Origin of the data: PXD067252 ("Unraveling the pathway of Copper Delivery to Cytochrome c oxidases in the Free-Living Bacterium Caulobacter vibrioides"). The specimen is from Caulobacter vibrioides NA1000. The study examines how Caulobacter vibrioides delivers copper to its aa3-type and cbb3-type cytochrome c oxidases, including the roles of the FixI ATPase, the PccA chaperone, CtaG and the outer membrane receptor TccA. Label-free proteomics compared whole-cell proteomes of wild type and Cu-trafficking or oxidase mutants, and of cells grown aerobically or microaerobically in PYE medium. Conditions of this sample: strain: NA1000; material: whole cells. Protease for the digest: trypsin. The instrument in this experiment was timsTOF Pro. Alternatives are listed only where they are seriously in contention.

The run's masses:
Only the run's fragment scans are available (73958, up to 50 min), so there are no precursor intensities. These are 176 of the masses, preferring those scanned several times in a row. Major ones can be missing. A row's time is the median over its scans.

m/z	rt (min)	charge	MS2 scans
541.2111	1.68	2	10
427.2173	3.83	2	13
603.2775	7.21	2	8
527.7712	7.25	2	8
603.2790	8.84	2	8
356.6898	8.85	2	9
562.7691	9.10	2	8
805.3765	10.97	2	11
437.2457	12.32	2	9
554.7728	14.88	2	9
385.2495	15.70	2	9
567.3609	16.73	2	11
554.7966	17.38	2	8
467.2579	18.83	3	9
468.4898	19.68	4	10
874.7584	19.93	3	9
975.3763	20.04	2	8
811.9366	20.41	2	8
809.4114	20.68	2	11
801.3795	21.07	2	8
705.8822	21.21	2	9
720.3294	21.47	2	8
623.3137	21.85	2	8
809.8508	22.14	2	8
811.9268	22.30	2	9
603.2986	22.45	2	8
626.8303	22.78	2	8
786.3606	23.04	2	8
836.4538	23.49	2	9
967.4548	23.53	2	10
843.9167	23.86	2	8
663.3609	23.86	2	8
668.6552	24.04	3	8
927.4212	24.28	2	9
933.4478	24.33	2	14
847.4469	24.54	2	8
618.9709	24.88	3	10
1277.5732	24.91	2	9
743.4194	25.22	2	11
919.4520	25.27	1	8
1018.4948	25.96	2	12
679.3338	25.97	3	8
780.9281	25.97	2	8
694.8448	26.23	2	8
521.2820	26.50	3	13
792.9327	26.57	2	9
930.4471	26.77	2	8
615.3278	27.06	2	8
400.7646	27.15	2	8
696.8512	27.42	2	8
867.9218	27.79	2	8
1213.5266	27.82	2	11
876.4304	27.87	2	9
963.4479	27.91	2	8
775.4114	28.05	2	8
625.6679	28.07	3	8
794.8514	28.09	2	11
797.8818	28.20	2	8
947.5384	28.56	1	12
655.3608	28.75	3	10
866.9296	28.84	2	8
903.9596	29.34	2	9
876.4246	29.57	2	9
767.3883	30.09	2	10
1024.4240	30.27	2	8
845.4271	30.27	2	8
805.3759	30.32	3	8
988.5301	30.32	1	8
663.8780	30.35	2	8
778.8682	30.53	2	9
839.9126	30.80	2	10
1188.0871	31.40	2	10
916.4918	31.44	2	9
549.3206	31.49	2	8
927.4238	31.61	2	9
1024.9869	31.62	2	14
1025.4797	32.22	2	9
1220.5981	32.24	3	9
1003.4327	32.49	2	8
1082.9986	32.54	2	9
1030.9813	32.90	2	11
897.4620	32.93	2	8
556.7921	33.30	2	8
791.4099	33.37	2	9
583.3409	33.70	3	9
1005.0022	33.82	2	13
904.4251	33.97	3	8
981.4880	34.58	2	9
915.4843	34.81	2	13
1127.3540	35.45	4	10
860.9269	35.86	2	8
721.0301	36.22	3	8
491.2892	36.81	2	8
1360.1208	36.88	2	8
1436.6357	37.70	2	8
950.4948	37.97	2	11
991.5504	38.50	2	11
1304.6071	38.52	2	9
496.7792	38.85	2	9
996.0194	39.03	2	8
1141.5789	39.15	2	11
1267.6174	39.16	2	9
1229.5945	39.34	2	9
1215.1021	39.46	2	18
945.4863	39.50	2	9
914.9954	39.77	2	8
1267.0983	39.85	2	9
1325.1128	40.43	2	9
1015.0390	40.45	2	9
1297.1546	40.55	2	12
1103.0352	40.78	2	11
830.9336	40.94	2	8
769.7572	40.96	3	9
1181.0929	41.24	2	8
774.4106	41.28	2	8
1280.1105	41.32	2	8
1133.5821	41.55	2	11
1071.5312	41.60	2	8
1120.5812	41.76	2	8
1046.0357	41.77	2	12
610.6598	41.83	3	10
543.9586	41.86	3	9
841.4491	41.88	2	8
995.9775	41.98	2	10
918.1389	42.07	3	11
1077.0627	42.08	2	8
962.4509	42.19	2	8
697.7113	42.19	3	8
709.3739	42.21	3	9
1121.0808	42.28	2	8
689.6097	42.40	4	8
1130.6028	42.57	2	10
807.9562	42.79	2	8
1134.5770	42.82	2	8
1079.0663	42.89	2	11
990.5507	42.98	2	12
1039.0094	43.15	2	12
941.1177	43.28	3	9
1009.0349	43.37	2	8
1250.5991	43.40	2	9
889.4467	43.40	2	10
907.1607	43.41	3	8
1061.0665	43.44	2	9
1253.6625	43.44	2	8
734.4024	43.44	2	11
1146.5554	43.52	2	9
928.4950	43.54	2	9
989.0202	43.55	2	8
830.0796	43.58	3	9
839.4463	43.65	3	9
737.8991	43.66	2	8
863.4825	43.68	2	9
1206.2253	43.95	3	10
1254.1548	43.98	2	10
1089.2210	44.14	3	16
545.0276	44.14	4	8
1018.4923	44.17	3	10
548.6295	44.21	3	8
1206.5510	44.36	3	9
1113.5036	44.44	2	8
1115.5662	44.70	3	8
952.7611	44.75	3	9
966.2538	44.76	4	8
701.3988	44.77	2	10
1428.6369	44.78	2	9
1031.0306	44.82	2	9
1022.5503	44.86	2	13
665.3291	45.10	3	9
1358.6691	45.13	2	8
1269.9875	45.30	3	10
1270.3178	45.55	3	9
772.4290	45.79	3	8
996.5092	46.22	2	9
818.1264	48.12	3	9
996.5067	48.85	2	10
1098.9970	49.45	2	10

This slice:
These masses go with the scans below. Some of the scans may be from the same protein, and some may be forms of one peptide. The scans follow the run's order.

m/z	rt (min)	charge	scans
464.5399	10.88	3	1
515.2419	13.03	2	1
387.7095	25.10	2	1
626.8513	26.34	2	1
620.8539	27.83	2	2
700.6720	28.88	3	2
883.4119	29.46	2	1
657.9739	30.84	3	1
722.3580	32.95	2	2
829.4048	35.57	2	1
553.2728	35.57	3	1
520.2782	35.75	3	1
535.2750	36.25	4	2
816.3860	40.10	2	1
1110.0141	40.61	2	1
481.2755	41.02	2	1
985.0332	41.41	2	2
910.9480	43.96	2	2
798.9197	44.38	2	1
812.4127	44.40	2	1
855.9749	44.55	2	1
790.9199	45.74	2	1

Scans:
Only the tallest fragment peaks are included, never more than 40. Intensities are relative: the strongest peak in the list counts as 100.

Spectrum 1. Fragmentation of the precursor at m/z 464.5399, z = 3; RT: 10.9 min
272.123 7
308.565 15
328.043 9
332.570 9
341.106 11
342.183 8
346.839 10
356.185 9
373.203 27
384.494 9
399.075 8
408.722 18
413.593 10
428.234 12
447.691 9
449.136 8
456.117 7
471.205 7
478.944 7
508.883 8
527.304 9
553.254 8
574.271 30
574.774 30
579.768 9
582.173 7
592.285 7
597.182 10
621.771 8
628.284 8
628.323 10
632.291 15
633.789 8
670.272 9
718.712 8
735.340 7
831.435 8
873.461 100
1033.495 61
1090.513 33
Possible peptides:
1) EDGGC[Carbamidomethyl]GASNVNRR (prob. 0.99)
Fragment matches: 373.203 y6(2+), 408.722 y7(2+), 873.461 y8, 1033.495 y9, 1090.513 y10, 574.271 y11(2+), 428.234 y3-17, 527.304 y4-17, 341.106 b4-18, 574.774 y11(2+)+i

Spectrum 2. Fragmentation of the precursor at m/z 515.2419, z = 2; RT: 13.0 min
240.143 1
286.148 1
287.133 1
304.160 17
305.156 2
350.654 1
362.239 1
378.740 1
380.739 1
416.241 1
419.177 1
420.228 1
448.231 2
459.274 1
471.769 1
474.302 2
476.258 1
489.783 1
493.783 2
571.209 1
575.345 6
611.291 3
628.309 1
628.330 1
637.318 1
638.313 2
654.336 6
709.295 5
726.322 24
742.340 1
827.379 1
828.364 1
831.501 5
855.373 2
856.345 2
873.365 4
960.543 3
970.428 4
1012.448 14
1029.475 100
Possible peptides:
1) RQYYDER (prob. 0.99)
Fragment matches: 304.160 y2, 873.365 y6, 448.231 b3, 611.291 b4, 726.322 b5, 855.373 b6, 286.148 y2-18, 287.133 y2-17, 856.345 y6-17, 709.295 b5-17, 419.177 b6-18(2+), 420.228 a3, 1029.475 precursor

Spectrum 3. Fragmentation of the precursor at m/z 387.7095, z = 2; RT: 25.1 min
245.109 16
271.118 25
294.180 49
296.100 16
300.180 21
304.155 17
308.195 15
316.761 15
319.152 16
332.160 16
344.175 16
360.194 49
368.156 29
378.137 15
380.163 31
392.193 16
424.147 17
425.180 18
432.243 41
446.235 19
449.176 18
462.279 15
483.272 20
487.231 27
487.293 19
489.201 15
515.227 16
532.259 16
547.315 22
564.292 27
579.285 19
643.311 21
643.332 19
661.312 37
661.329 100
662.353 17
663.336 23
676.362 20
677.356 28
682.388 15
Possible peptides: unknown

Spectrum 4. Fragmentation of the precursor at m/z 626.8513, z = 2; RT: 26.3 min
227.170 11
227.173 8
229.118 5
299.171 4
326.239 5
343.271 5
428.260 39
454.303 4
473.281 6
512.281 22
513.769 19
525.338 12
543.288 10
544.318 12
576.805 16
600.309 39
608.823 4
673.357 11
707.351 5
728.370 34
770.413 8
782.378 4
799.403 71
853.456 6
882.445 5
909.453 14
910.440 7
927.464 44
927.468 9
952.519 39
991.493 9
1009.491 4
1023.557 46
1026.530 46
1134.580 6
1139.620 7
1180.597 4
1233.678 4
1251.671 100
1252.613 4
Possible peptides:
1) LIVQAQGDGPVR (prob. 0.99)
Fragment matches: 428.260 y4, 543.288 y5, 600.309 y6, 728.370 y7, 799.403 y8, 927.464 y9, 1026.530 y10, 513.769 y10(2+), 1139.620 y11, 227.173 b2, 326.239 b3, 454.303 b4, 525.338 b5, 782.378 y8-17, 909.453 y9-18, 910.440 y9-17, 1009.491 y10-17, 299.171 VQA internal

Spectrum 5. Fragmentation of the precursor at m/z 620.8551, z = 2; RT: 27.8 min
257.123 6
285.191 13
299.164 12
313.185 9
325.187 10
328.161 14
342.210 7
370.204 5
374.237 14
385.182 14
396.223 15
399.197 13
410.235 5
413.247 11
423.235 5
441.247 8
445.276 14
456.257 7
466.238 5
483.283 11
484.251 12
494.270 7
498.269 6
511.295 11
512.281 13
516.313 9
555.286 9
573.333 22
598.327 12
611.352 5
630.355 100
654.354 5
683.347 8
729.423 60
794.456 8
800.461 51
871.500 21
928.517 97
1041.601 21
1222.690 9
Possible peptides:
1) GAAIGAAVGGAAGAVK (prob. 0.99)
Fragment matches: 374.237 y4, 445.276 y5, 516.313 y6, 573.333 y7, 630.355 y8, 729.423 y9, 800.461 y10, 871.500 y11, 928.517 y12, 1041.601 y13, 313.185 b4, 370.204 b5, 441.247 b6, 512.281 b7, 611.352 b8, 423.235 b6-18, 494.270 b7-18, 285.191 a4, 342.210 a5, 413.247 a6, 257.123 GGAA internal

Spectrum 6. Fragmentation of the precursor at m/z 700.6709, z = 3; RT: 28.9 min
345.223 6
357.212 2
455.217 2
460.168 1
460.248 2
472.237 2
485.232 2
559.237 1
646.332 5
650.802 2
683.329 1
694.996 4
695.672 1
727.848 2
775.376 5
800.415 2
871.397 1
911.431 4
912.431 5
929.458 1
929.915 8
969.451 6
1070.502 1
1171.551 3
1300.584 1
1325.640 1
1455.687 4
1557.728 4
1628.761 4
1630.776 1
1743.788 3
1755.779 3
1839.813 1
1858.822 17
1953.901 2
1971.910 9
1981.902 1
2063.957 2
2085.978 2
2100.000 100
Possible peptides:
1) KIDDATGVETTGHEWDGIR (prob. 0.99)
Fragment matches: 345.223 y3, 460.248 y4, 646.332 y5, 775.376 y6, 912.431 y7, 969.451 y8, 485.232 y8(2+), 1070.502 y9, 1171.551 y10, 1300.584 y11, 650.802 y11(2+), 1557.728 y14, 1628.761 y15, 1743.788 y16, 1858.822 y17, 929.915 y17(2+), 1971.910 y18, 357.212 b3, 472.237 b4, 800.415 b8, 929.458 b9, 1325.640 b13, 727.848 b14(2+), 1755.779 b16, 1953.901 y18-18, 455.217 b4-17, 683.329 b7-18, 911.431 b9-18, 694.996 precursor-17(3+), 2100.000 precursor

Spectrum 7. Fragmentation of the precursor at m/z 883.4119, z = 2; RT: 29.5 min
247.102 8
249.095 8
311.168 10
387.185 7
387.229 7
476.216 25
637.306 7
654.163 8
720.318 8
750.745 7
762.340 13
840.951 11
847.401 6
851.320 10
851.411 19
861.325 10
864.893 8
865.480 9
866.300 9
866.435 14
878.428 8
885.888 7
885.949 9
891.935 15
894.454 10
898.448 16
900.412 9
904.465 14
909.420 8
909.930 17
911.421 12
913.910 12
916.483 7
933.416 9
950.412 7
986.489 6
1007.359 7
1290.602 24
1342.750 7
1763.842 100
Possible peptides:
1) LNTM[Oxidation]PGQVFANTDEGR (prob. 0.90)
Fragment matches: 762.340 y7, 909.420 y8, 476.216 b4, 1290.602 b12, 637.306 y12-17(2+), 311.168 b3-18, 986.489 b9-18, 851.411 precursor-64(2+)

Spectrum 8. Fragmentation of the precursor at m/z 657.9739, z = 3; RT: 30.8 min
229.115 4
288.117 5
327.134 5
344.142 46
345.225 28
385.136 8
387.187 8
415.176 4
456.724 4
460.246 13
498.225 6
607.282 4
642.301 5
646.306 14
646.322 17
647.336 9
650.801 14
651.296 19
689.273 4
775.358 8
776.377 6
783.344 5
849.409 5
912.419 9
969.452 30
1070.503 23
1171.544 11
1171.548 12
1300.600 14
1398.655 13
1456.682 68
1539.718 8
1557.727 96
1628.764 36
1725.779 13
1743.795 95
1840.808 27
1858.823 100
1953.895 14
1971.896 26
Against scan 6, the neutral mass is about 128.09 Da lighter. The peaks in common include scan 6's y9, y10, y11, y11(2+), y14, y15, y16 and y17. Moved by the same mass: scan 6's b3 to 229.115 (b2 here), b4 to 344.142 (b3 here).
Possible peptides:
1) IDDATGVETTGHEWDGIR (prob. 0.99)
Fragment matches: 345.225 y3, 460.246 y4, 646.322 y5, 775.358 y6, 912.419 y7, 456.724 y7(2+), 969.452 y8, 1070.503 y9, 1171.548 y10, 1300.600 y11, 650.801 y11(2+), 1456.682 y13, 1557.727 y14, 1628.764 y15, 1743.795 y16, 1858.823 y17, 229.115 b2, 344.142 b3, 415.176 b4, 1539.718 y14-18, 1725.779 y16-18, 1840.808 y17-18, 498.225 b5-18, 783.344 b8-18, 387.187 a4, 1971.896 precursor, 288.117 DAT internal

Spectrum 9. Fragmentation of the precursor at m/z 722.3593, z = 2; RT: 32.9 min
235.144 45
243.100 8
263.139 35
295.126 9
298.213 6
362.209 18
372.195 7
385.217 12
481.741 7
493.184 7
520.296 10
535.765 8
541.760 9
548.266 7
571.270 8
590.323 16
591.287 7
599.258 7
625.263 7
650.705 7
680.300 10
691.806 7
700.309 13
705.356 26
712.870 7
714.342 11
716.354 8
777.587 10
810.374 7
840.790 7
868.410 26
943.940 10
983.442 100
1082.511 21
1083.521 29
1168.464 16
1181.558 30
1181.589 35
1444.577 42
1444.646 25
Possible peptides:
1) YVVVDYDTSGGLR (prob. 0.99)
Fragment matches: 590.323 y6, 705.356 y7, 868.410 y8, 983.442 y9, 1082.511 y10, 541.760 y10(2+), 1181.589 y11, 591.287 y11(2+), 263.139 b2, 362.209 b3, 385.217 y4-17, 235.144 a2, 298.213 VVV internal

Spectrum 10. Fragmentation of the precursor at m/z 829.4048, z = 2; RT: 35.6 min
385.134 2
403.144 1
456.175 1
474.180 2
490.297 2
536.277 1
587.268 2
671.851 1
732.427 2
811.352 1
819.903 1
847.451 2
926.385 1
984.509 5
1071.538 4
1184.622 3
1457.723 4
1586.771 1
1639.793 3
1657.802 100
Possible peptides:
1) AEDSALSHDLETLTR (prob. 0.99)
Fragment matches: 490.297 y4, 732.427 y6, 847.451 y7, 984.509 y8, 1071.538 y9, 536.277 y9(2+), 1184.622 y10, 671.851 y12(2+), 1457.723 y13, 1586.771 y14, 403.144 b4, 474.180 b5, 587.268 b6, 811.352 b8, 926.385 b9, 385.134 b4-18, 456.175 b5-18, 1657.802 precursor

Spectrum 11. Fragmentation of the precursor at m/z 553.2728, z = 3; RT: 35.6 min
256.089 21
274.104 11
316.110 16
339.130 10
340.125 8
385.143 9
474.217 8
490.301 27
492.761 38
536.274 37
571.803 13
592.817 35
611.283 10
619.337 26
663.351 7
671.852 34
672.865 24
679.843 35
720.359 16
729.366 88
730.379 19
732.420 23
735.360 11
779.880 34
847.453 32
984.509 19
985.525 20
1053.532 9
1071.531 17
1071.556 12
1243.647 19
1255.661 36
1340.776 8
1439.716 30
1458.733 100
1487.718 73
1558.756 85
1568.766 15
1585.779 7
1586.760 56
Same neutral mass as scan 10, at another charge and at about the same time. Recurring here: scan 10's y4, y6, y7, y8, y9, y9(2+), y12(2+) and y14.
Possible peptides:
1) AEDSALSHDLETLTR (prob. 0.99)
Fragment matches: 490.301 y4, 619.337 y5, 732.420 y6, 847.453 y7, 984.509 y8, 492.761 y8(2+), 1071.531 y9, 536.274 y9(2+), 592.817 y10(2+), 1255.661 y11, 671.852 y12(2+), 729.366 y13(2+), 1586.760 y14, 316.110 b3, 1053.532 y9-18, 663.351 y12-17(2+), 1439.716 y13-18, 720.359 y13-18(2+), 1568.766 y14-18, 385.143 b4-18, 274.104 DSA internal, 340.125 SHD internal

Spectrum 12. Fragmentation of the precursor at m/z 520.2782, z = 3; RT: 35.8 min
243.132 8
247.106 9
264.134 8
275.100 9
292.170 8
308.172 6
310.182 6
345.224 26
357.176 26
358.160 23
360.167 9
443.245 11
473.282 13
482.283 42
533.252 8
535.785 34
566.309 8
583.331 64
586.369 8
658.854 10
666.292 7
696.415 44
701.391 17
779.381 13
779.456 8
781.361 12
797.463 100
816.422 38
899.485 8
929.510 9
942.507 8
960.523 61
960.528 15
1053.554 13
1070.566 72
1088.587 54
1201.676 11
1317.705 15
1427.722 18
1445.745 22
Possible peptides:
1) LEDIQYTITHGIR (prob. 0.99)
Fragment matches: 345.224 y3, 482.283 y4, 583.331 y5, 292.170 y5(2+), 696.415 y6, 797.463 y7, 960.528 y8, 1088.587 y9, 1201.676 y10, 658.854 y11(2+), 1445.745 y12, 243.132 b2, 358.160 b3, 566.309 y5-17, 779.456 y7-18, 942.507 y8-18, 1070.566 y9-18, 535.785 y9-18(2+), 1427.722 y12-18, 308.172 HGI internal, 357.176 DIQ internal

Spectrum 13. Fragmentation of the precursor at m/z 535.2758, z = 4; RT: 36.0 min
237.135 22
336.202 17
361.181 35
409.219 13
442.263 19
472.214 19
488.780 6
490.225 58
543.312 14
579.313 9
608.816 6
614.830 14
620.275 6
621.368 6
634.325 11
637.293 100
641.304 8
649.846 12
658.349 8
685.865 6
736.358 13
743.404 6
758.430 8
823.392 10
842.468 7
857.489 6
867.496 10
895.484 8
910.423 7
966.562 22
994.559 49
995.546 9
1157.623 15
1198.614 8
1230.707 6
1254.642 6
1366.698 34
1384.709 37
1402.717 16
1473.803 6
Possible peptides:
1) VHVLTHGLHYASSVFEGER (prob. 0.99)
Fragment matches: 361.181 y3, 490.225 y4, 637.293 y5, 736.358 y6, 823.392 y7, 910.423 y8, 641.304 y11(2+), 237.135 b2, 336.202 b3, 857.489 b8, 994.559 b9, 1157.623 b10, 579.313 b10(2+), 614.830 b11(2+), 658.349 b12(2+), 1402.717 b13, 472.214 y4-18, 620.275 y5-17, 488.780 b9-18(2+), 1384.709 b13-18, 966.562 a9, 409.219 LTHG internal

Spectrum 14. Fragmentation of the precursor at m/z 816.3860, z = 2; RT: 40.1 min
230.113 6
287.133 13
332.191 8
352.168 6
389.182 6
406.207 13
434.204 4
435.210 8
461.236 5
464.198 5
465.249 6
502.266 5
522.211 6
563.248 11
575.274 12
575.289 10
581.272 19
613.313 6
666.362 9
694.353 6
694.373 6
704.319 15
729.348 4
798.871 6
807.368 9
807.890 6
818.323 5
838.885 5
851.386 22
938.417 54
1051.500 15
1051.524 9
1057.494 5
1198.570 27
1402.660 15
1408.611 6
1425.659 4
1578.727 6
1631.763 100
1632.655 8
Possible peptides:
1) TQGFFISFEGGEGAGK (prob. 0.99)
Fragment matches: 332.191 y4, 461.236 y5, 575.274 y7, 704.319 y8, 851.386 y9, 938.417 y10, 1051.500 y11, 1198.570 y12, 1402.660 y14, 230.113 b2, 287.133 b3, 434.204 b4, 581.272 b5, 694.353 b6, 1057.494 b9, 406.207 a4, 666.362 a6, 1631.763 precursor, 465.249 GFFI internal

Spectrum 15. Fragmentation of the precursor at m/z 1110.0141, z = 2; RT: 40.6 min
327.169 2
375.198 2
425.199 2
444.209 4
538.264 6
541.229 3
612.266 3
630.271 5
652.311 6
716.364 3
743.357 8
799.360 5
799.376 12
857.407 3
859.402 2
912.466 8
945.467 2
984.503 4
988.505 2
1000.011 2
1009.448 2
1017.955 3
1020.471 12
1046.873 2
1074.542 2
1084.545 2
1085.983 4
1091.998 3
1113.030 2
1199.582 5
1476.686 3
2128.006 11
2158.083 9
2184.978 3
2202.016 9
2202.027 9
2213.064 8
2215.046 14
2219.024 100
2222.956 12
Possible peptides:
1) ALSGDDAINYDTALFNYEAR (prob. 0.99)
Fragment matches: 375.198 y3, 538.264 y4, 652.311 y5, 799.376 y6, 912.466 y7, 1084.545 y9, 1199.582 y10, 1476.686 y12, 1017.955 y18(2+), 444.209 b5, 630.271 b7, 743.357 b8, 857.407 b9, 1020.471 b10, 1009.448 y18-17(2+), 541.229 b6-18, 612.266 b7-18, 2219.024 precursor

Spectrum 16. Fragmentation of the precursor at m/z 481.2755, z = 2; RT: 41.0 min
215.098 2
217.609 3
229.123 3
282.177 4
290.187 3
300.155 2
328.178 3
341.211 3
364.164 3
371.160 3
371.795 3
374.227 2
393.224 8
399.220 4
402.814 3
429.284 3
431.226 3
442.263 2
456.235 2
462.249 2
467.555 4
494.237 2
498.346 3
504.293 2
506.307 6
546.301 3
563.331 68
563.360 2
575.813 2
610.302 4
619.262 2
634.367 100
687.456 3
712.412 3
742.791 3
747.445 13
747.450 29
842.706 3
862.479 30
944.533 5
Possible peptides:
1) VDLAGLFAR (prob. 0.99)
Fragment matches: 393.224 y3, 506.307 y4, 563.331 y5, 634.367 y6, 747.450 y7, 374.227 y7(2+), 862.479 y8, 399.220 b4, 546.301 y5-17, 300.155 DLA internal

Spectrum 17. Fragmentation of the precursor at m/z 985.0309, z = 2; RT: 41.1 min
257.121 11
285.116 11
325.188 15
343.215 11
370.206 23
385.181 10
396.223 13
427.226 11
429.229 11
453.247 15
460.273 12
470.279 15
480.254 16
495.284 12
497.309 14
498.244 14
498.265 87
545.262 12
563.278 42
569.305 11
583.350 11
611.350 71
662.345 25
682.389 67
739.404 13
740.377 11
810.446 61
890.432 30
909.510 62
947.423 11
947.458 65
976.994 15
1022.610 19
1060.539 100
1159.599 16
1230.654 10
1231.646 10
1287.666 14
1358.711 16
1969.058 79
Possible peptides:
1) GGAALGAIAGAVIGNNVGSGSAGK (prob. 0.99)
Fragment matches: 563.278 y7, 662.345 y8, 890.432 y10, 947.458 y11, 1060.539 y12, 1159.599 y13, 1230.654 y14, 1287.666 y15, 1358.711 y16, 257.121 b4, 370.206 b5, 427.226 b6, 498.265 b7, 611.350 b8, 682.389 b9, 739.404 b10, 810.446 b11, 909.510 b12, 1022.610 b13, 545.262 y7-18, 480.254 b7-18, 385.181 GNNV internal, 1231.646 y14+i

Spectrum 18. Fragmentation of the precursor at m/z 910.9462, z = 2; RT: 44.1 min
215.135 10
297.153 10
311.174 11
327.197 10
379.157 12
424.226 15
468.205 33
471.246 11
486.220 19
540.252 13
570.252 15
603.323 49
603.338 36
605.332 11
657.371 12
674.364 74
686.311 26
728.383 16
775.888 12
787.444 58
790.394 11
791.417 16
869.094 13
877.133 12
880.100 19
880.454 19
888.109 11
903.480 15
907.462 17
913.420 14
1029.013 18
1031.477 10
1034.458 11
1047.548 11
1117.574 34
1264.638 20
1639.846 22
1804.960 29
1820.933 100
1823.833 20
Possible peptides:
1) ELGDAAFGSWIAPAM[Oxidation]LR (prob. 0.90)
Fragment matches: 603.323 y5, 674.364 y6, 787.444 y7, 1117.574 y10, 1264.638 y11, 486.220 b5, 1034.458 b10, 468.205 b5-18, 686.311 b7-18, 215.135 a2

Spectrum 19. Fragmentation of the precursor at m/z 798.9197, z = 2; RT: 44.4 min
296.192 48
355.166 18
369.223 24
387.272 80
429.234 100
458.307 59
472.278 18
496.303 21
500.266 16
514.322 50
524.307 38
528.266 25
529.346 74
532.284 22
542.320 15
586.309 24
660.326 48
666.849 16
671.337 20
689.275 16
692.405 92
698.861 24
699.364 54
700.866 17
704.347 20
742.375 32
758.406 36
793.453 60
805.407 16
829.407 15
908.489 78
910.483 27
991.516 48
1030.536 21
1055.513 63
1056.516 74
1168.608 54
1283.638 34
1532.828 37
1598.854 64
Possible peptides:
1) LSLDLM[Oxidation]DTYAALVR (prob. 0.99)
Fragment matches: 387.272 y3, 458.307 y4, 529.346 y5, 692.405 y6, 793.453 y7, 908.489 y8, 1055.513 y9, 528.266 y9(2+), 1168.608 y10, 1283.638 y11, 698.861 y12(2+), 742.375 y13(2+), 429.234 b4, 542.320 b5, 991.516 y9-64, 296.192 b3-18, 524.307 b5-18, 671.337 b6-18, 514.322 a5, 1056.516 y9+i

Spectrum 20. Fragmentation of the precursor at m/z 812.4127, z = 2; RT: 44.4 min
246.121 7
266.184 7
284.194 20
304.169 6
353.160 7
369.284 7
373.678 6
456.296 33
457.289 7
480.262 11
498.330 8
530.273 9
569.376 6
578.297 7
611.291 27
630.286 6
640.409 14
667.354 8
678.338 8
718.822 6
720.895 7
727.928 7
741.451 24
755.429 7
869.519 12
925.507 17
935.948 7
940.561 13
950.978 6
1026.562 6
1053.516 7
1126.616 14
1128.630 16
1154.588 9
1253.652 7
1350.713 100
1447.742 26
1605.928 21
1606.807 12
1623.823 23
Possible peptides:
1) WSPVTESLLMYAAR (prob. 0.90)
Fragment matches: 480.262 y4, 611.291 y5, 1154.588 y10, 1253.652 y11, 1350.713 y12, 667.354 y12-17(2+), 353.160 b3-18, 246.121 a2, 1623.823 precursor
Further peaks fit a co-eluting peptide: GLLLTDAAQTALPALR (2+), giving 456.296 y4, 498.330 b5, 569.376 y5, 755.429 b8, 869.519 y8, 940.561 y9, 1126.616 y11

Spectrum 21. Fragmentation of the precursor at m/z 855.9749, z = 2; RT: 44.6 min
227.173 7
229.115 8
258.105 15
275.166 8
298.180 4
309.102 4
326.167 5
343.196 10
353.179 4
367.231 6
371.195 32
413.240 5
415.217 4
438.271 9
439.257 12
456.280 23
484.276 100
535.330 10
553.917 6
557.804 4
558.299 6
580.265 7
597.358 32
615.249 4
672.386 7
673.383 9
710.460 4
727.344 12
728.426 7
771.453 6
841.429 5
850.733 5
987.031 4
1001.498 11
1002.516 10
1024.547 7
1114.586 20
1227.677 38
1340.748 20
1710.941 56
Possible peptides:
1) AADLLIIDDVHFIAGK (prob. 0.99)
Fragment matches: 275.166 y3, 535.330 y5, 672.386 y6, 771.453 y7, 1001.498 y9, 1114.586 y10, 557.804 y10(2+), 1227.677 y11, 1340.748 y12, 258.105 b3, 371.195 b4, 484.276 b5, 597.358 b6, 353.179 b4-18, 343.196 a4, 456.280 a5, 1710.941 precursor, 413.240 ADLL internal

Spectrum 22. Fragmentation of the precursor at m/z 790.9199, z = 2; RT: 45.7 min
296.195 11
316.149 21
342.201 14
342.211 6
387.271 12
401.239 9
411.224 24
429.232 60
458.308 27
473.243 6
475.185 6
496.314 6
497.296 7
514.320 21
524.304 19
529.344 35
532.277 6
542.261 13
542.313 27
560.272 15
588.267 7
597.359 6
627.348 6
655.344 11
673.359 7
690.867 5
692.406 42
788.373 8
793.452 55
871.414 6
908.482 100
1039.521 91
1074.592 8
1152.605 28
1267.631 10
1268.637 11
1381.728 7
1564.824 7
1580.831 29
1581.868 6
Relative to scan 19, the neutral mass is about 16.00 Da lighter. The peaks in common include scan 19's b4, b5, y3, y4, y5, y6, y7 and y8. Moved by the same mass, divided by the ion's charge: that scan's y9 to 1039.521, y10 to 1152.605, y11 to 1267.631, y12(2+) to 690.867.
Possible peptides:
1) LSLDLMDTYAALVR (prob. 0.99)
Fragment matches: 387.271 y3, 458.308 y4, 529.344 y5, 692.406 y6, 793.452 y7, 908.482 y8, 1039.521 y9, 1152.605 y10, 1267.631 y11, 690.867 y12(2+), 429.232 b4, 542.313 b5, 673.359 b6, 296.195 b3-18, 411.224 b4-18, 524.304 b5-18, 655.344 b6-18, 871.414 b8-18, 401.239 a4, 514.320 a5, 1580.831 precursor, 316.149 SLD internal, 342.201 LDL internal, 473.243 LDLM internal, 475.185 DLMD internal, 1268.637 y11+i

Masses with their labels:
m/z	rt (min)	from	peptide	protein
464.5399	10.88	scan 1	EDGGC[Carbamidomethyl]GASNVNRR	Outer membrane protein (A0A0H3CC64)
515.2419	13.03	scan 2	RQYYDER	Outer membrane protein (A0A0H3CC64)
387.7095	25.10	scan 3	unknown	-
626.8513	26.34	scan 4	LIVQAQGDGPVR	hslO
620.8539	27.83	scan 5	GAAIGAAVGGAAGAVK	Outer membrane protein (A0A0H3CC64)
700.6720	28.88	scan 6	KIDDATGVETTGHEWDGIR	ccoP
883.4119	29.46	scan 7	LNTM[Oxidation]PGQVFANTDEGR	DUF885 domain-containing protein (A0A0H3CAV8)
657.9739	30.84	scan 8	IDDATGVETTGHEWDGIR	ccoP
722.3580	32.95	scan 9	YVVVDYDTSGGLR	hslO
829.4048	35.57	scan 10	AEDSALSHDLETLTR	dnaA
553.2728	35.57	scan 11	AEDSALSHDLETLTR	dnaA
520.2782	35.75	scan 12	LEDIQYTITHGIR	ccoP
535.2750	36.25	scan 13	VHVLTHGLHYASSVFEGER	ilvE
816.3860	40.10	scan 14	TQGFFISFEGGEGAGK	tmk
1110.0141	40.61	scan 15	ALSGDDAINYDTALFNYEAR	DUF885 domain-containing protein (A0A0H3CAV8)
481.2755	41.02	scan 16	VDLAGLFAR	Amidophosphoribosyltransferase family protein (A0A0H3C5S9)
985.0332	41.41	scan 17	GGAALGAIAGAVIGNNVGSGSAGK	Outer membrane protein (A0A0H3CC64)
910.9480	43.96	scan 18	ELGDAAFGSWIAPAM[Oxidation]LR	dnaA
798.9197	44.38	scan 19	LSLDLM[Oxidation]DTYAALVR	ilvE
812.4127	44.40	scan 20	WSPVTESLLMYAAR	tmk
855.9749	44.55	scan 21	AADLLIIDDVHFIAGK	dnaA
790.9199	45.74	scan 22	LSLDLMDTYAALVR	ilvE

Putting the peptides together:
- Scans 1, 2, 5 and 17: 4 peptides of Outer membrane protein (CCNA_03669, A0A0H3CC64). These scans cover residues 30-69 and 73-91 of its 114 residues.
- Scans 4 and 9: 2 peptides of 33 kDa chaperonin (hslO, B8GYL6). These scans cover residues 73-97 of its 302 residues.
- Scans 6, 8 and 12: 3 peptides of Cbb3-type cytochrome c oxidase subunit (ccoP, A0A0H3C806). These scans cover residues 5-23 and 149-161 of its 288 residues.
- Scans 7 and 15: 2 peptides of DUF885 domain-containing protein (CCNA_03148, A0A0H3CAV8). These scans cover residues 100-119 and 331-346 of its 597 residues.
- Scans 10, 11, 18 and 21: 3 peptides of Chromosomal replication initiator protein DnaA (dnaA, B8GWW5). These scans cover residues 37-53, 245-260 and 472-486 of its 490 residues.
- Scans 13, 19 and 22: 2 peptides of Branched-chain-amino-acid aminotransferase (ilvE, A0A0H3CB77). These scans cover residues 27-45 and 276-289 of its 296 residues.
- Scans 14 and 20: 2 peptides of Thymidylate kinase (tmk, Q9RQJ9). These scans cover residues 2-17 and 62-75 of its 208 residues.